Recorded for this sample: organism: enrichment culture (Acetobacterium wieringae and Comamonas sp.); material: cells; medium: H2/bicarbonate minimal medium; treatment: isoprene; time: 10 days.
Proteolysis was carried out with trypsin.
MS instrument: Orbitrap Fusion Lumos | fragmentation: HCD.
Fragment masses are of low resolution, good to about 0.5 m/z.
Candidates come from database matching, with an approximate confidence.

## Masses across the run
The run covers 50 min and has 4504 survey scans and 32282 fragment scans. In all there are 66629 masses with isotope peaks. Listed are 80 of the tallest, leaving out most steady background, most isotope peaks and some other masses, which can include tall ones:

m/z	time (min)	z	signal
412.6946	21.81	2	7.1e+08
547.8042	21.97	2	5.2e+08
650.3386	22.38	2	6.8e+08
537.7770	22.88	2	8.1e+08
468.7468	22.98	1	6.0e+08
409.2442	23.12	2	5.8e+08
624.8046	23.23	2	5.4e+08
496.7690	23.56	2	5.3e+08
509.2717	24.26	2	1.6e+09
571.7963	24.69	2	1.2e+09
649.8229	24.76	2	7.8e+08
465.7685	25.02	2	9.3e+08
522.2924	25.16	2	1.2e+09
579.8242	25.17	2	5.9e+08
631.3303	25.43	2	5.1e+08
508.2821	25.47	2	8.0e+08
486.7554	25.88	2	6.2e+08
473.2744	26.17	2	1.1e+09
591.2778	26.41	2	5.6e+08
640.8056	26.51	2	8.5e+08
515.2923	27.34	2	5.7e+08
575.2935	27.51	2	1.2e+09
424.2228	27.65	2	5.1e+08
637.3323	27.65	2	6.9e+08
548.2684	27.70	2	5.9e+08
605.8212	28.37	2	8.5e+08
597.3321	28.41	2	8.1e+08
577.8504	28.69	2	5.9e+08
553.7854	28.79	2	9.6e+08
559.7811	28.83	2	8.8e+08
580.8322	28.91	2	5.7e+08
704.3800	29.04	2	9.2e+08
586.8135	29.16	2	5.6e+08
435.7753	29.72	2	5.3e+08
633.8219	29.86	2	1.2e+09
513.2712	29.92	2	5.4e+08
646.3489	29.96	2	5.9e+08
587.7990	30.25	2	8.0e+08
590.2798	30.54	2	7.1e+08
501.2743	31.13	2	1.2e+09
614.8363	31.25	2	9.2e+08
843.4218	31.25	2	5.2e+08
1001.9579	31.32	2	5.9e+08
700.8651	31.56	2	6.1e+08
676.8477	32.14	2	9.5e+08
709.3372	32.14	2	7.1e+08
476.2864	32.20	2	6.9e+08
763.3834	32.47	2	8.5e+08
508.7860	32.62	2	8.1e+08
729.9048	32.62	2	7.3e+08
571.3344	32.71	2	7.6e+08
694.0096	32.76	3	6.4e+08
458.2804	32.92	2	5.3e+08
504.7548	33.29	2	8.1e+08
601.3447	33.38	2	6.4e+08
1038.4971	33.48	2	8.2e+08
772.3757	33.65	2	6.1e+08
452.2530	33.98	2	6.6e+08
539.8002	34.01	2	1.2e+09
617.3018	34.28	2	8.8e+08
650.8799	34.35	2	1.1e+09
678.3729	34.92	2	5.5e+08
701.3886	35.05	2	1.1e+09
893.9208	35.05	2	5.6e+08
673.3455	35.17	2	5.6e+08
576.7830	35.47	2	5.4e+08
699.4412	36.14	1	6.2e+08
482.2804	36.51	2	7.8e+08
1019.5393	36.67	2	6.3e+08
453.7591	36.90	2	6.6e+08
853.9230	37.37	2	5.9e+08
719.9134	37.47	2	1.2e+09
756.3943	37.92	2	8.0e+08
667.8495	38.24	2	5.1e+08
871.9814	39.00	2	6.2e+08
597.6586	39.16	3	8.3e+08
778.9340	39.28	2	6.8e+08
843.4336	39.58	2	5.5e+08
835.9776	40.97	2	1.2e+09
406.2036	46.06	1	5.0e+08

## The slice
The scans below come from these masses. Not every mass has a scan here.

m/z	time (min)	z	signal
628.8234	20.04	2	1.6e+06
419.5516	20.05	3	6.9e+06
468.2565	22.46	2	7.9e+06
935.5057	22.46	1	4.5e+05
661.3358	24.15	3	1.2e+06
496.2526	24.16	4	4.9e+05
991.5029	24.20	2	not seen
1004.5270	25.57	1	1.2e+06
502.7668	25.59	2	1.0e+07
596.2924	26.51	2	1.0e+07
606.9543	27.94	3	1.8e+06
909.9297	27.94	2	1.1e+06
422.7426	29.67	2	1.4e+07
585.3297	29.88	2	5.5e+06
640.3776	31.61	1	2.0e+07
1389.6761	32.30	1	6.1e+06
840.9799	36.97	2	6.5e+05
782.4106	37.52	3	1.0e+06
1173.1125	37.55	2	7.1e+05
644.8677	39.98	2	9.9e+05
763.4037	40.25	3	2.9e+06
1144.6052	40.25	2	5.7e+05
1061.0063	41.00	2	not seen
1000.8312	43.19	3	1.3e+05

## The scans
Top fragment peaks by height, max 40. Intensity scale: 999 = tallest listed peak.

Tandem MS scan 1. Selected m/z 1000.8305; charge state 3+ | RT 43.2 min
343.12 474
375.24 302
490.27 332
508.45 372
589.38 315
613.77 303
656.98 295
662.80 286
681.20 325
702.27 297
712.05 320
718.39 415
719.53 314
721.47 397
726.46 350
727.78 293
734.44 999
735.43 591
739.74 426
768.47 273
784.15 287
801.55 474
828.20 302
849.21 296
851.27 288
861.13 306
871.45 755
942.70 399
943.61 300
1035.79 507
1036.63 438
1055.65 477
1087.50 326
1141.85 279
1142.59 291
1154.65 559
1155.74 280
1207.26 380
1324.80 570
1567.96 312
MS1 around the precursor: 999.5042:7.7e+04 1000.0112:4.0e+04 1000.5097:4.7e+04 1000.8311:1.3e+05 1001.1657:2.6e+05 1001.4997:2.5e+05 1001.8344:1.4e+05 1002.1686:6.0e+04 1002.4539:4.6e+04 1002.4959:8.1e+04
Call: FINDVENVENEMLEGIVLAHPEYVAR
Reliability: 0.99
Also possible: none in contention
Labelled peaks:
m/z 508.45: y4
m/z 734.44: y6
m/z 871.45: y7
m/z 942.70: y8
m/z 1055.65: y9
m/z 1154.65: y10
m/z 1324.80: y12
m/z 662.80: y12^2+
m/z 727.78: y13^2+
m/z 784.15: y14^2+
m/z 1035.79: y18^2+
m/z 1141.85: y20^2+
m/z 375.24: b3
m/z 490.27: b4
m/z 589.38: b5
m/z 718.39: b6
m/z 735.43: y6 13C
m/z 943.61: y8 13C
m/z 1155.74: y10 13C

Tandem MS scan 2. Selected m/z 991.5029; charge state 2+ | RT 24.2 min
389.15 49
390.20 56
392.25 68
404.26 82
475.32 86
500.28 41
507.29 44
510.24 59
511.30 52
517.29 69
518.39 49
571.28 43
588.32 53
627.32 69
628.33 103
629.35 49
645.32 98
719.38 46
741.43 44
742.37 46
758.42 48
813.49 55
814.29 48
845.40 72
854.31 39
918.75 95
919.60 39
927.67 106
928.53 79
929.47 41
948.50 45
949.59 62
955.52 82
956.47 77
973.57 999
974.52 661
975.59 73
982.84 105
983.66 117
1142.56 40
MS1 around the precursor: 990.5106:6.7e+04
Call: KLDNLQQDVDASHKNEK
Reliability: 0.99
Also possible: none in contention
Labelled peaks:
m/z 390.20: y3
m/z 742.37: y6
m/z 813.49: y7
m/z 1142.56: y10
m/z 927.67: y16^2+
m/z 955.52: b8
m/z 500.28: y4-H2O
m/z 918.75: b16^2+ or y16-H2O^2+
m/z 982.84: precursor-H2O^2+

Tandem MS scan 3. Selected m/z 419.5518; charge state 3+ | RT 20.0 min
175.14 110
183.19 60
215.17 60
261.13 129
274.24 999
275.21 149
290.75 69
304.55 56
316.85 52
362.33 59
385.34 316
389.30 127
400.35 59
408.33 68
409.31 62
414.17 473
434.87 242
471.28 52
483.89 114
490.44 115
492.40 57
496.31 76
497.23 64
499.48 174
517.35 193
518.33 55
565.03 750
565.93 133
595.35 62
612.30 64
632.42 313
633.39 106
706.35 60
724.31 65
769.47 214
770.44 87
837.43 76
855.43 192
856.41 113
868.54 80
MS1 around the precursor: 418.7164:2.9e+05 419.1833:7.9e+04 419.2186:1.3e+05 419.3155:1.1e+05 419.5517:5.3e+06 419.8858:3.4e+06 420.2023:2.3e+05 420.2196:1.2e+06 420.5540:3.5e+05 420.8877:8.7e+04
Call: KMEVHDKDVR
Reliability: 0.99
Also possible: none in contention
Labelled peaks:
m/z 175.14: y1
m/z 274.24: y2
m/z 517.35: y4
m/z 632.42: y5
m/z 316.85: y5^2+
m/z 769.47: y6
m/z 385.34: y6^2+
m/z 499.48: y8^2+
m/z 565.03: y9^2+
m/z 492.40: b8^2+
m/z 490.44: y8-H2O^2+
m/z 471.28: b4-NH3
m/z 389.30: y3 or b3
m/z 434.87: y7^2+ or b7^2+
m/z 868.54: y7 or b7
m/z 518.33: y4 13C
m/z 633.39: y5 13C
m/z 770.44: y6 13C

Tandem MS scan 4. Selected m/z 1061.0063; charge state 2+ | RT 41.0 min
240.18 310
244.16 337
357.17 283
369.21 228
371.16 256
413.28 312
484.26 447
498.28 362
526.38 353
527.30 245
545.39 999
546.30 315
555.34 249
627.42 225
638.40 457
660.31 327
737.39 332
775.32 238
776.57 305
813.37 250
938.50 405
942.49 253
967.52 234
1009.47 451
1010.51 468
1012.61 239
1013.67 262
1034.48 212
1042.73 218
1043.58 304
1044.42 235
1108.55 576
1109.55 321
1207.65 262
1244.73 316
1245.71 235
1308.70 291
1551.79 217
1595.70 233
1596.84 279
Call: (pyro)-QFPGITDATVVAYDDPSDVK
Reliability: 0.99
Also possible: none in contention
Labelled peaks:
m/z 545.39: y5
m/z 660.31: y6
m/z 775.32: y7
m/z 938.50: y8
m/z 1009.47: y9
m/z 1108.55: y10
m/z 1207.65: y11
m/z 1308.70: y12
m/z 1595.70: y15
m/z 413.28: b4
m/z 526.38: b5
m/z 627.42: b6
m/z 813.37: b8
m/z 1013.67: b10
m/z 546.30: y5 13C
m/z 1109.55: y10 13C
m/z 1596.84: y15 13C

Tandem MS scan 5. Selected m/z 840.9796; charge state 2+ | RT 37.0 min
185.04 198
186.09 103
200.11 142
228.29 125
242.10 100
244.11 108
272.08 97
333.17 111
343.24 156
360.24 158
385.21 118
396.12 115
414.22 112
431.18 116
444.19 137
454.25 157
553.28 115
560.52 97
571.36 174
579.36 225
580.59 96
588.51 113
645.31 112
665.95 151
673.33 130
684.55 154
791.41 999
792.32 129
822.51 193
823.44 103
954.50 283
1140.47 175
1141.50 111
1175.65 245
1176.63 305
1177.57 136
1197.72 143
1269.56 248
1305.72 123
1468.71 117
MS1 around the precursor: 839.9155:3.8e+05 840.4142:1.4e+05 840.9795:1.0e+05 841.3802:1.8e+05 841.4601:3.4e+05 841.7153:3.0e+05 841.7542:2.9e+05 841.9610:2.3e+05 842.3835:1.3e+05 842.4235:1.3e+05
Call: IVN(deam)GVNATLDAVVAPVK
Reliability: 0.80
Also possible: none of these, probability 0.20
Labelled peaks:
m/z 343.24: y3
m/z 414.22: y4
m/z 1197.72: y12
m/z 1468.71: y15
m/z 385.21: b4
m/z 228.29: y2-H2O
m/z 396.12: y4-H2O
m/z 185.04: a2

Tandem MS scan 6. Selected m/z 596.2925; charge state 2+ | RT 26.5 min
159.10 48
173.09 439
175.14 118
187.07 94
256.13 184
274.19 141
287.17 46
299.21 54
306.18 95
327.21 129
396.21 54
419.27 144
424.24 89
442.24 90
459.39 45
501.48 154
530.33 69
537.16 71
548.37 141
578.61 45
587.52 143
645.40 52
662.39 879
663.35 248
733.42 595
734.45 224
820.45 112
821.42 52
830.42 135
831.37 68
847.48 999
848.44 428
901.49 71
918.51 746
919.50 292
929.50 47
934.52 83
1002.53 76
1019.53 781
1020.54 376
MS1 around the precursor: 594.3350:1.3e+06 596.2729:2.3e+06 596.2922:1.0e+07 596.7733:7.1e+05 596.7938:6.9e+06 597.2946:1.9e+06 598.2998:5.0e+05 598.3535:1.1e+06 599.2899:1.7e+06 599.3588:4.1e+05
Call: TATANANEIMR
Reliability: 0.99
Also possible: none in contention
Labelled peaks:
m/z 175.14: y1
m/z 306.18: y2
m/z 419.27: y3
m/z 548.37: y4
m/z 662.39: y5
m/z 733.42: y6
m/z 847.48: y7
m/z 424.24: y7^2+
m/z 918.51: y8
m/z 1019.53: y9
m/z 173.09: b2
m/z 274.19: b3
m/z 459.39: b5
m/z 645.40: y5-NH3
m/z 830.42: y7-NH3
m/z 901.49: y8-NH3
m/z 1002.53: y9-NH3
m/z 501.48: y9-H2O^2+
m/z 256.13: b3-H2O
m/z 327.21: b4-H2O
m/z 442.24: b5-NH3
m/z 587.52: precursor-H2O^2+
m/z 663.35: y5 13C
m/z 734.45: y6 13C
m/z 831.37: y7-NH3 13C
m/z 848.44: y7 13C
m/z 919.50: y8 13C
m/z 1020.54: y9 13C

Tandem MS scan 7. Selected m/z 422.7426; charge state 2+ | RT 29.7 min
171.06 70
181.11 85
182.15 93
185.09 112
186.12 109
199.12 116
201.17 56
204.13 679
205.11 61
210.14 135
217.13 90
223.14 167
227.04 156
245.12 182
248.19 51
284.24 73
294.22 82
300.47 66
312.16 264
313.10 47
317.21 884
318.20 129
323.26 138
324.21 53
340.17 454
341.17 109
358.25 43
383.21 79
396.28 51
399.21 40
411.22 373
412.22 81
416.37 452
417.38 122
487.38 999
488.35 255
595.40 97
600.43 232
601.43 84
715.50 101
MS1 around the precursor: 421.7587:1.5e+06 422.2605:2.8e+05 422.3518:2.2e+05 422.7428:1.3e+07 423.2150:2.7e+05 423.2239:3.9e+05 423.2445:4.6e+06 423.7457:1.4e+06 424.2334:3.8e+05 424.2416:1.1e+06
Call: EDIAVLGK
Reliability: 0.99
Also possible: none in contention
Labelled peaks:
m/z 204.13: y2
m/z 317.21: y3
m/z 416.37: y4
m/z 487.38: y5
m/z 600.43: y6
m/z 715.50: y7
m/z 245.12: b2
m/z 358.25: b3
m/z 399.21: y4-NH3
m/z 227.04: b2-H2O
m/z 340.17: b3-H2O
m/z 411.22: b4-H2O
m/z 217.13: a2
m/z 412.22: b4-H2O 13C
m/z 417.38: y4 13C
m/z 488.35: y5 13C
m/z 601.43: y6 13C

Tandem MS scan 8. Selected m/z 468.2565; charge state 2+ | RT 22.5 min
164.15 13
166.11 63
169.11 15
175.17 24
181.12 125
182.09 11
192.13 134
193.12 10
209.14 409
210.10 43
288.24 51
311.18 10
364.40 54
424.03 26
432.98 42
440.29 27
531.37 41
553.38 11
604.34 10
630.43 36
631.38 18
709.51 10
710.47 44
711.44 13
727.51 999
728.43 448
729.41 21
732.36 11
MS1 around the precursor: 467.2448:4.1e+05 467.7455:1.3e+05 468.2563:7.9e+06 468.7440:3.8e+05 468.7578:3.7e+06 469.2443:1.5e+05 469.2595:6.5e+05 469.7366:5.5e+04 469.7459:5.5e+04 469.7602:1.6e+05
Call: AHPVNELR
Reliability: 0.99
Also possible: none in contention
Labelled peaks:
m/z 175.17: y1
m/z 531.37: y4
m/z 727.51: y6
m/z 364.40: y6^2+
m/z 432.98: y7^2+
m/z 209.14: b2
m/z 710.47: y6-NH3
m/z 192.13: b2-NH3
m/z 181.12: a2
m/z 711.44: y6-NH3 13C
m/z 728.43: y6 13C

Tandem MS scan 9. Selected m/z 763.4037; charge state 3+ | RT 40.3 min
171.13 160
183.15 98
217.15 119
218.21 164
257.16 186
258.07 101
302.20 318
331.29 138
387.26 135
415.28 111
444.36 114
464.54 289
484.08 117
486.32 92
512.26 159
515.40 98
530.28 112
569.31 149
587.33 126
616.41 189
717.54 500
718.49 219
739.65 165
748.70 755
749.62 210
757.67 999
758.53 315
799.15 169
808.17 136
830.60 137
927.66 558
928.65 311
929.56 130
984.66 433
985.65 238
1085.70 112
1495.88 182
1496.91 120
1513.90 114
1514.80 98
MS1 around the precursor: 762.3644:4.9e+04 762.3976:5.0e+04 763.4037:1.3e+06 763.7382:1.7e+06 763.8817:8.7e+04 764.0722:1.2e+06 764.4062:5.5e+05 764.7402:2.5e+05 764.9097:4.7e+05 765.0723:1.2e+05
Call: VAMITSATPGCGGGTGPITTALLAK
Reliability: 0.98
Also possible: none in contention
Labelled peaks:
m/z 218.21: y2
m/z 331.29: y3
m/z 444.36: y4
m/z 515.40: y5
m/z 616.41: y6
m/z 717.54: y7
m/z 830.60: y8
m/z 927.66: y9
m/z 464.54: y9^2+
m/z 984.66: y10
m/z 1085.70: y11
m/z 1513.90: y17
m/z 808.17: y18^2+
m/z 171.13: b2
m/z 302.20: b3
m/z 415.28: b4
m/z 1495.88: y17-H2O
m/z 799.15: y18-H2O^2+
m/z 387.26: a4
m/z 718.49: y7 13C
m/z 928.65: y9 13C
m/z 985.65: y10 13C
m/z 1496.91: y17-H2O 13C
m/z 1514.80: y17 13C

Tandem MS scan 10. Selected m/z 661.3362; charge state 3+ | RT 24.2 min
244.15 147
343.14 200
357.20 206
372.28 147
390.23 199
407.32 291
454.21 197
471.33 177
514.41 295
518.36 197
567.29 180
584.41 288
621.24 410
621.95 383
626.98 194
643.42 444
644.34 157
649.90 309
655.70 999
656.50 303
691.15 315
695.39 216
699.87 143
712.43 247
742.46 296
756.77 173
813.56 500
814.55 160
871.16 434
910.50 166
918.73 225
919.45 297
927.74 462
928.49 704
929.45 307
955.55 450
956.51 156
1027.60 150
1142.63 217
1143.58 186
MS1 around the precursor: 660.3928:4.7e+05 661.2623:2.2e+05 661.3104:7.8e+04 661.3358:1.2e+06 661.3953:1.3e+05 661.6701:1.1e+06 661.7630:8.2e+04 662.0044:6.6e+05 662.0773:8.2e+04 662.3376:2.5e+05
Same neutral mass as scan 2, at another charge and at about the same time. Shared peaks include scan 2's b8, y3, y6, y10 and y16^2+.
Call: KLDNLQQDVDASHKNEK
Reliability: 0.99
Also possible: none in contention
Labelled peaks:
m/z 390.23: y3
m/z 518.36: y4
m/z 742.46: y6
m/z 407.32: y7^2+
m/z 928.49: y8
m/z 1027.60: y9
m/z 514.41: y9^2+
m/z 1142.63: y10
m/z 699.87: y12^2+
m/z 756.77: y13^2+
m/z 871.16: y15^2+
m/z 927.74: y16^2+
m/z 357.20: b3
m/z 471.33: b4
m/z 584.41: b5
m/z 712.43: b6
m/z 955.55: b8
m/z 621.24: b11^2+
m/z 372.28: y3-H2O
m/z 626.98: y11-H2O^2+
m/z 454.21: b4-NH3
m/z 567.29: b5-NH3
m/z 695.39: b6-NH3
m/z 813.56: y7 or y14^2+
m/z 918.73: b16^2+ or y16-H2O^2+
m/z 655.70: precursor-H2O^3+
m/z 929.45: y8 13C
m/z 956.51: b8 13C
m/z 1143.58: y10 13C

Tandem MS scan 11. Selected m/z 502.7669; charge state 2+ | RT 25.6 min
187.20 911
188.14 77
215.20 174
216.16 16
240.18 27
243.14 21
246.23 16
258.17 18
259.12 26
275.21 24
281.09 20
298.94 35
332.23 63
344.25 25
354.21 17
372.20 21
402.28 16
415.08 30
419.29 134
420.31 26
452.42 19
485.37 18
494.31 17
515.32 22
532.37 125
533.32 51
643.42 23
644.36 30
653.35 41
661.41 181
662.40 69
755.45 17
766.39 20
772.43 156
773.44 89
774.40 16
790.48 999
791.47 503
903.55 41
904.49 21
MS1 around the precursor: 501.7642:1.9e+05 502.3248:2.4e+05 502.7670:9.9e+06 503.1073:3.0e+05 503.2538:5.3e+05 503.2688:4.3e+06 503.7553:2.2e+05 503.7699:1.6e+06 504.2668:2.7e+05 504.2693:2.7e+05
Call: TIEELSGQK
Reliability: 0.99
Also possible: none in contention
Labelled peaks:
m/z 275.21: y2
m/z 332.23: y3
m/z 419.29: y4
m/z 532.37: y5
m/z 661.41: y6
m/z 790.48: y7
m/z 903.55: y8
m/z 215.20: b2
m/z 344.25: b3
m/z 515.32: y5-NH3
m/z 643.42: y6-H2O
m/z 644.36: y6-NH3
m/z 772.43: y7-H2O
m/z 187.20: a2
m/z 420.31: y4 13C
m/z 533.32: y5 13C
m/z 662.40: y6 13C
m/z 791.47: y7 13C
m/z 904.49: y8 13C

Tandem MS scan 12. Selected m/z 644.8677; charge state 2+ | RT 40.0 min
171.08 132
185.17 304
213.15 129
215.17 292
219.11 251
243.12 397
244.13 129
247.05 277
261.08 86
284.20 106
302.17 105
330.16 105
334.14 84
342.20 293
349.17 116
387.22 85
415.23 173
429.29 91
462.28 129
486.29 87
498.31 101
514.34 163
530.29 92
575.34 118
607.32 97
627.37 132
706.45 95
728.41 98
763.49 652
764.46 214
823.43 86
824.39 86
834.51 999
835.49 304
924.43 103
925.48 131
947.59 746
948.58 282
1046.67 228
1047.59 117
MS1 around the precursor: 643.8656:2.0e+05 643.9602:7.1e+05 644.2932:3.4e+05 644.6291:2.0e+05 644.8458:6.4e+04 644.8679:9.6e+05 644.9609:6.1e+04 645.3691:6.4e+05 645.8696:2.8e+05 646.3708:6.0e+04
Call: ELVIAGMLISSR
Reliability: 0.99
Also possible: none in contention
Labelled peaks:
m/z 349.17: y3
m/z 462.28: y4
m/z 575.34: y5
m/z 706.45: y6
m/z 763.49: y7
m/z 834.51: y8
m/z 947.59: y9
m/z 1046.67: y10
m/z 243.12: b2
m/z 342.20: b3
m/z 215.17: a2
m/z 498.31: a5
m/z 764.46: y7 13C
m/z 835.49: y8 13C
m/z 948.58: y9 13C
m/z 1047.59: y10 13C

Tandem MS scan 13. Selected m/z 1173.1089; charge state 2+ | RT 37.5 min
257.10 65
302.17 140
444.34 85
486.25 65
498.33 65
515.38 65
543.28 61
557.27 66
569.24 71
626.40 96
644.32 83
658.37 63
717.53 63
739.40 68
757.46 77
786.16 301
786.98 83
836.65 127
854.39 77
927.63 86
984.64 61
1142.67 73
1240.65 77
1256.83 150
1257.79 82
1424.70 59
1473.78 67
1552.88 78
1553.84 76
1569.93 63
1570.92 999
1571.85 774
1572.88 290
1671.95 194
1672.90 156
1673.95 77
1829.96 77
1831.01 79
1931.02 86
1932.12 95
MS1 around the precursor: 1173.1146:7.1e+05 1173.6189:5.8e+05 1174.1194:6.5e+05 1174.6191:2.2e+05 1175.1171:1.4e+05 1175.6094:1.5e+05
Compared with scan 9, this peptide measures about 57.01 Da heavier. Shared peaks include scan 9's b3, y4, y5, y7, y9 and y10. Shifted by that mass, divided by the ion's charge: scan 9's y11 to 1142.67 (y12 here), y17 to 1570.92, y18^2+ to 836.65.
Call: VAMITSATPGC(cam)GGGTGPITTALLAK
Reliability: 0.99
Also possible: none in contention
Labelled peaks:
m/z 444.34: y4
m/z 515.38: y5
m/z 717.53: y7
m/z 927.63: y9
m/z 984.64: y10
m/z 1142.67: y12
m/z 1256.83: y14
m/z 1473.78: y16
m/z 1570.92: y17
m/z 786.16: y17^2+
m/z 1671.95: y18
m/z 836.65: y18^2+
m/z 1829.96: y20
m/z 1931.02: y21
m/z 302.17: b3
m/z 1552.88: y17-H2O
m/z 757.46: b8-H2O
m/z 854.39: b9-H2O
m/z 1257.79: y14 13C
m/z 1571.85: y17 13C
m/z 1672.90: y18 13C
m/z 1932.12: y21 13C

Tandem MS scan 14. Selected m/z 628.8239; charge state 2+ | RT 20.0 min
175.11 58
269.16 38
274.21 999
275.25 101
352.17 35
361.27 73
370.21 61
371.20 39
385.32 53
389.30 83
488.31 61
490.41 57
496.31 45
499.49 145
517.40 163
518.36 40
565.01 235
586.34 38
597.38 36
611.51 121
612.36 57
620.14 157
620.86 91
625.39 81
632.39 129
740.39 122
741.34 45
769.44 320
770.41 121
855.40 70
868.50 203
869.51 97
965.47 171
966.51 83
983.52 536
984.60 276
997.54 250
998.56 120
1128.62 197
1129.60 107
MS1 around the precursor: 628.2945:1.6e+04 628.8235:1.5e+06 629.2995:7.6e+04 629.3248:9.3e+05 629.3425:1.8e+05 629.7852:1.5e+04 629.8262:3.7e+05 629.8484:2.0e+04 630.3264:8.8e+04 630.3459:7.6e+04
Same neutral mass as scan 3, at another charge and at about the same time. The peaks in common include scan 3's y1, y2, y4, y5, y6, y6^2+, y8^2+ and y9^2+.
Call: KMEVHDKDVR
Reliability: 0.99
Also possible: none in contention
Labelled peaks:
m/z 175.11: y1
m/z 274.21: y2
m/z 517.40: y4
m/z 632.39: y5
m/z 769.44: y6
m/z 385.32: y6^2+
m/z 997.54: y8
m/z 499.49: y8^2+
m/z 1128.62: y9
m/z 565.01: y9^2+
m/z 488.31: b4
m/z 625.39: b5
m/z 740.39: b6
m/z 983.52: b8
m/z 490.41: y8-H2O^2+
m/z 965.47: b8-H2O
m/z 361.27: a3
m/z 597.38: a5
m/z 389.30: y3 or b3
m/z 868.50: y7 or b7
m/z 620.14: precursor-H2O^2+
m/z 518.36: y4 13C
m/z 741.34: b6 13C
m/z 770.41: y6 13C
m/z 984.60: b8 13C
m/z 998.56: y8 13C
m/z 1129.60: y9 13C

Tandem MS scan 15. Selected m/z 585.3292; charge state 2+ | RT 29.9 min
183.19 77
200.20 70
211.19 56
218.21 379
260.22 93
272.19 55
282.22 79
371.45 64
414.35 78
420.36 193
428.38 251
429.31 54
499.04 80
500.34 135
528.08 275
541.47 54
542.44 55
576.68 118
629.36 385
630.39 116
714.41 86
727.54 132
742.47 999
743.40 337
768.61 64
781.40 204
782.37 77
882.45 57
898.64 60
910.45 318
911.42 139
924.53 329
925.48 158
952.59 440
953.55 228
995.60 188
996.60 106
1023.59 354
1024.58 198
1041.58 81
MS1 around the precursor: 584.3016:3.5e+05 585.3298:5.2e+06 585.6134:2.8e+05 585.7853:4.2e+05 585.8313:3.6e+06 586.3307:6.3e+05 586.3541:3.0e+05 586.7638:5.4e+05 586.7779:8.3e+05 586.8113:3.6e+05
Call: DRIDEIPIAK
Reliability: 0.99
Also possible: none in contention
Labelled peaks:
m/z 218.21: y2
m/z 428.38: y4
m/z 541.47: y5
m/z 898.64: y8
m/z 528.08: y9^2+
m/z 272.19: b2
m/z 500.34: b4
m/z 629.36: b5
m/z 742.47: b6
m/z 420.36: b7^2+
m/z 952.59: b8
m/z 1023.59: b9
m/z 200.20: y2-H2O
m/z 768.61: y7-NH3
m/z 714.41: a6
m/z 995.60: a9
m/z 576.68: precursor-H2O^2+
m/z 429.31: y4 13C
m/z 630.39: b5 13C
m/z 743.40: b6 13C
m/z 953.55: b8 13C
m/z 1024.58: b9 13C

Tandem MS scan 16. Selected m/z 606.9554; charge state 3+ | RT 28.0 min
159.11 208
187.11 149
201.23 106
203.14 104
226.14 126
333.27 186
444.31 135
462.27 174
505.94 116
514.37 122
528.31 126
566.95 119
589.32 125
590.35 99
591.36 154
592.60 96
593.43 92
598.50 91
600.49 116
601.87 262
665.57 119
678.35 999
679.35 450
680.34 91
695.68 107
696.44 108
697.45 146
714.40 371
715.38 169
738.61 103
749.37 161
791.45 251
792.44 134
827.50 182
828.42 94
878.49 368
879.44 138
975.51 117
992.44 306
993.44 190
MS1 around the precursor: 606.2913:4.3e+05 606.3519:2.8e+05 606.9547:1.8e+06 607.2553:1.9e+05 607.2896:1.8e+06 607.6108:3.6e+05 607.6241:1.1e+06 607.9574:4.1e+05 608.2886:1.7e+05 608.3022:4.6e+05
Call: DANKPGMINSISEEGEK
Reliability: 0.99
Also possible: none in contention
Labelled peaks:
m/z 333.27: y3
m/z 462.27: y4
m/z 591.36: y5
m/z 678.35: y6
m/z 791.45: y7
m/z 878.49: y8
m/z 992.44: y9
m/z 187.11: b2
m/z 714.40: b7
m/z 827.50: b8
m/z 444.31: y4-H2O
m/z 975.51: y9-NH3
m/z 697.45: b7-NH3
m/z 505.94: b10-H2O^2+
m/z 159.11: a2
m/z 715.38: b7 13C
m/z 792.44: y7 13C
m/z 828.42: b8 13C
m/z 879.44: y8 13C
m/z 993.44: y9 13C

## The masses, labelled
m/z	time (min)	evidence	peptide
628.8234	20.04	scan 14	KMEVHDKDVR
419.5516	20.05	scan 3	KMEVHDKDVR
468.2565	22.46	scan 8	AHPVNELR
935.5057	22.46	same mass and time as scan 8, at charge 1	AHPVNELR
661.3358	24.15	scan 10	KLDNLQQDVDASHKNEK
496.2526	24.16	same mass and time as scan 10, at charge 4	KLDNLQQDVDASHKNEK
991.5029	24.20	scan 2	KLDNLQQDVDASHKNEK
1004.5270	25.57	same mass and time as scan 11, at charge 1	TIEELSGQK
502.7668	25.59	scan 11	TIEELSGQK
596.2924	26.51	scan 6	TATANANEIMR
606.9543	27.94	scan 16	DANKPGMINSISEEGEK
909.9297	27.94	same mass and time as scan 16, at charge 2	DANKPGMINSISEEGEK
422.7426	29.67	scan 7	EDIAVLGK
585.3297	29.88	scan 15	DRIDEIPIAK
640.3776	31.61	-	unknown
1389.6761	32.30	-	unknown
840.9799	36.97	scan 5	IVN(deam)GVNATLDAVVAPVK (uncertain)
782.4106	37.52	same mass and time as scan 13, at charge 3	VAMITSATPGC(cam)GGGTGPITTALLAK
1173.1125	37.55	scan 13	VAMITSATPGC(cam)GGGTGPITTALLAK
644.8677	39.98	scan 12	ELVIAGMLISSR
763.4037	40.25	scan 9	VAMITSATPGCGGGTGPITTALLAK
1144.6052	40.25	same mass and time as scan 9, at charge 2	VAMITSATPGCGGGTGPITTALLAK
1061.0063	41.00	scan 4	(pyro)-QFPGITDATVVAYDDPSDVK
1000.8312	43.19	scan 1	FINDVENVENEMLEGIVLAHPEYVAR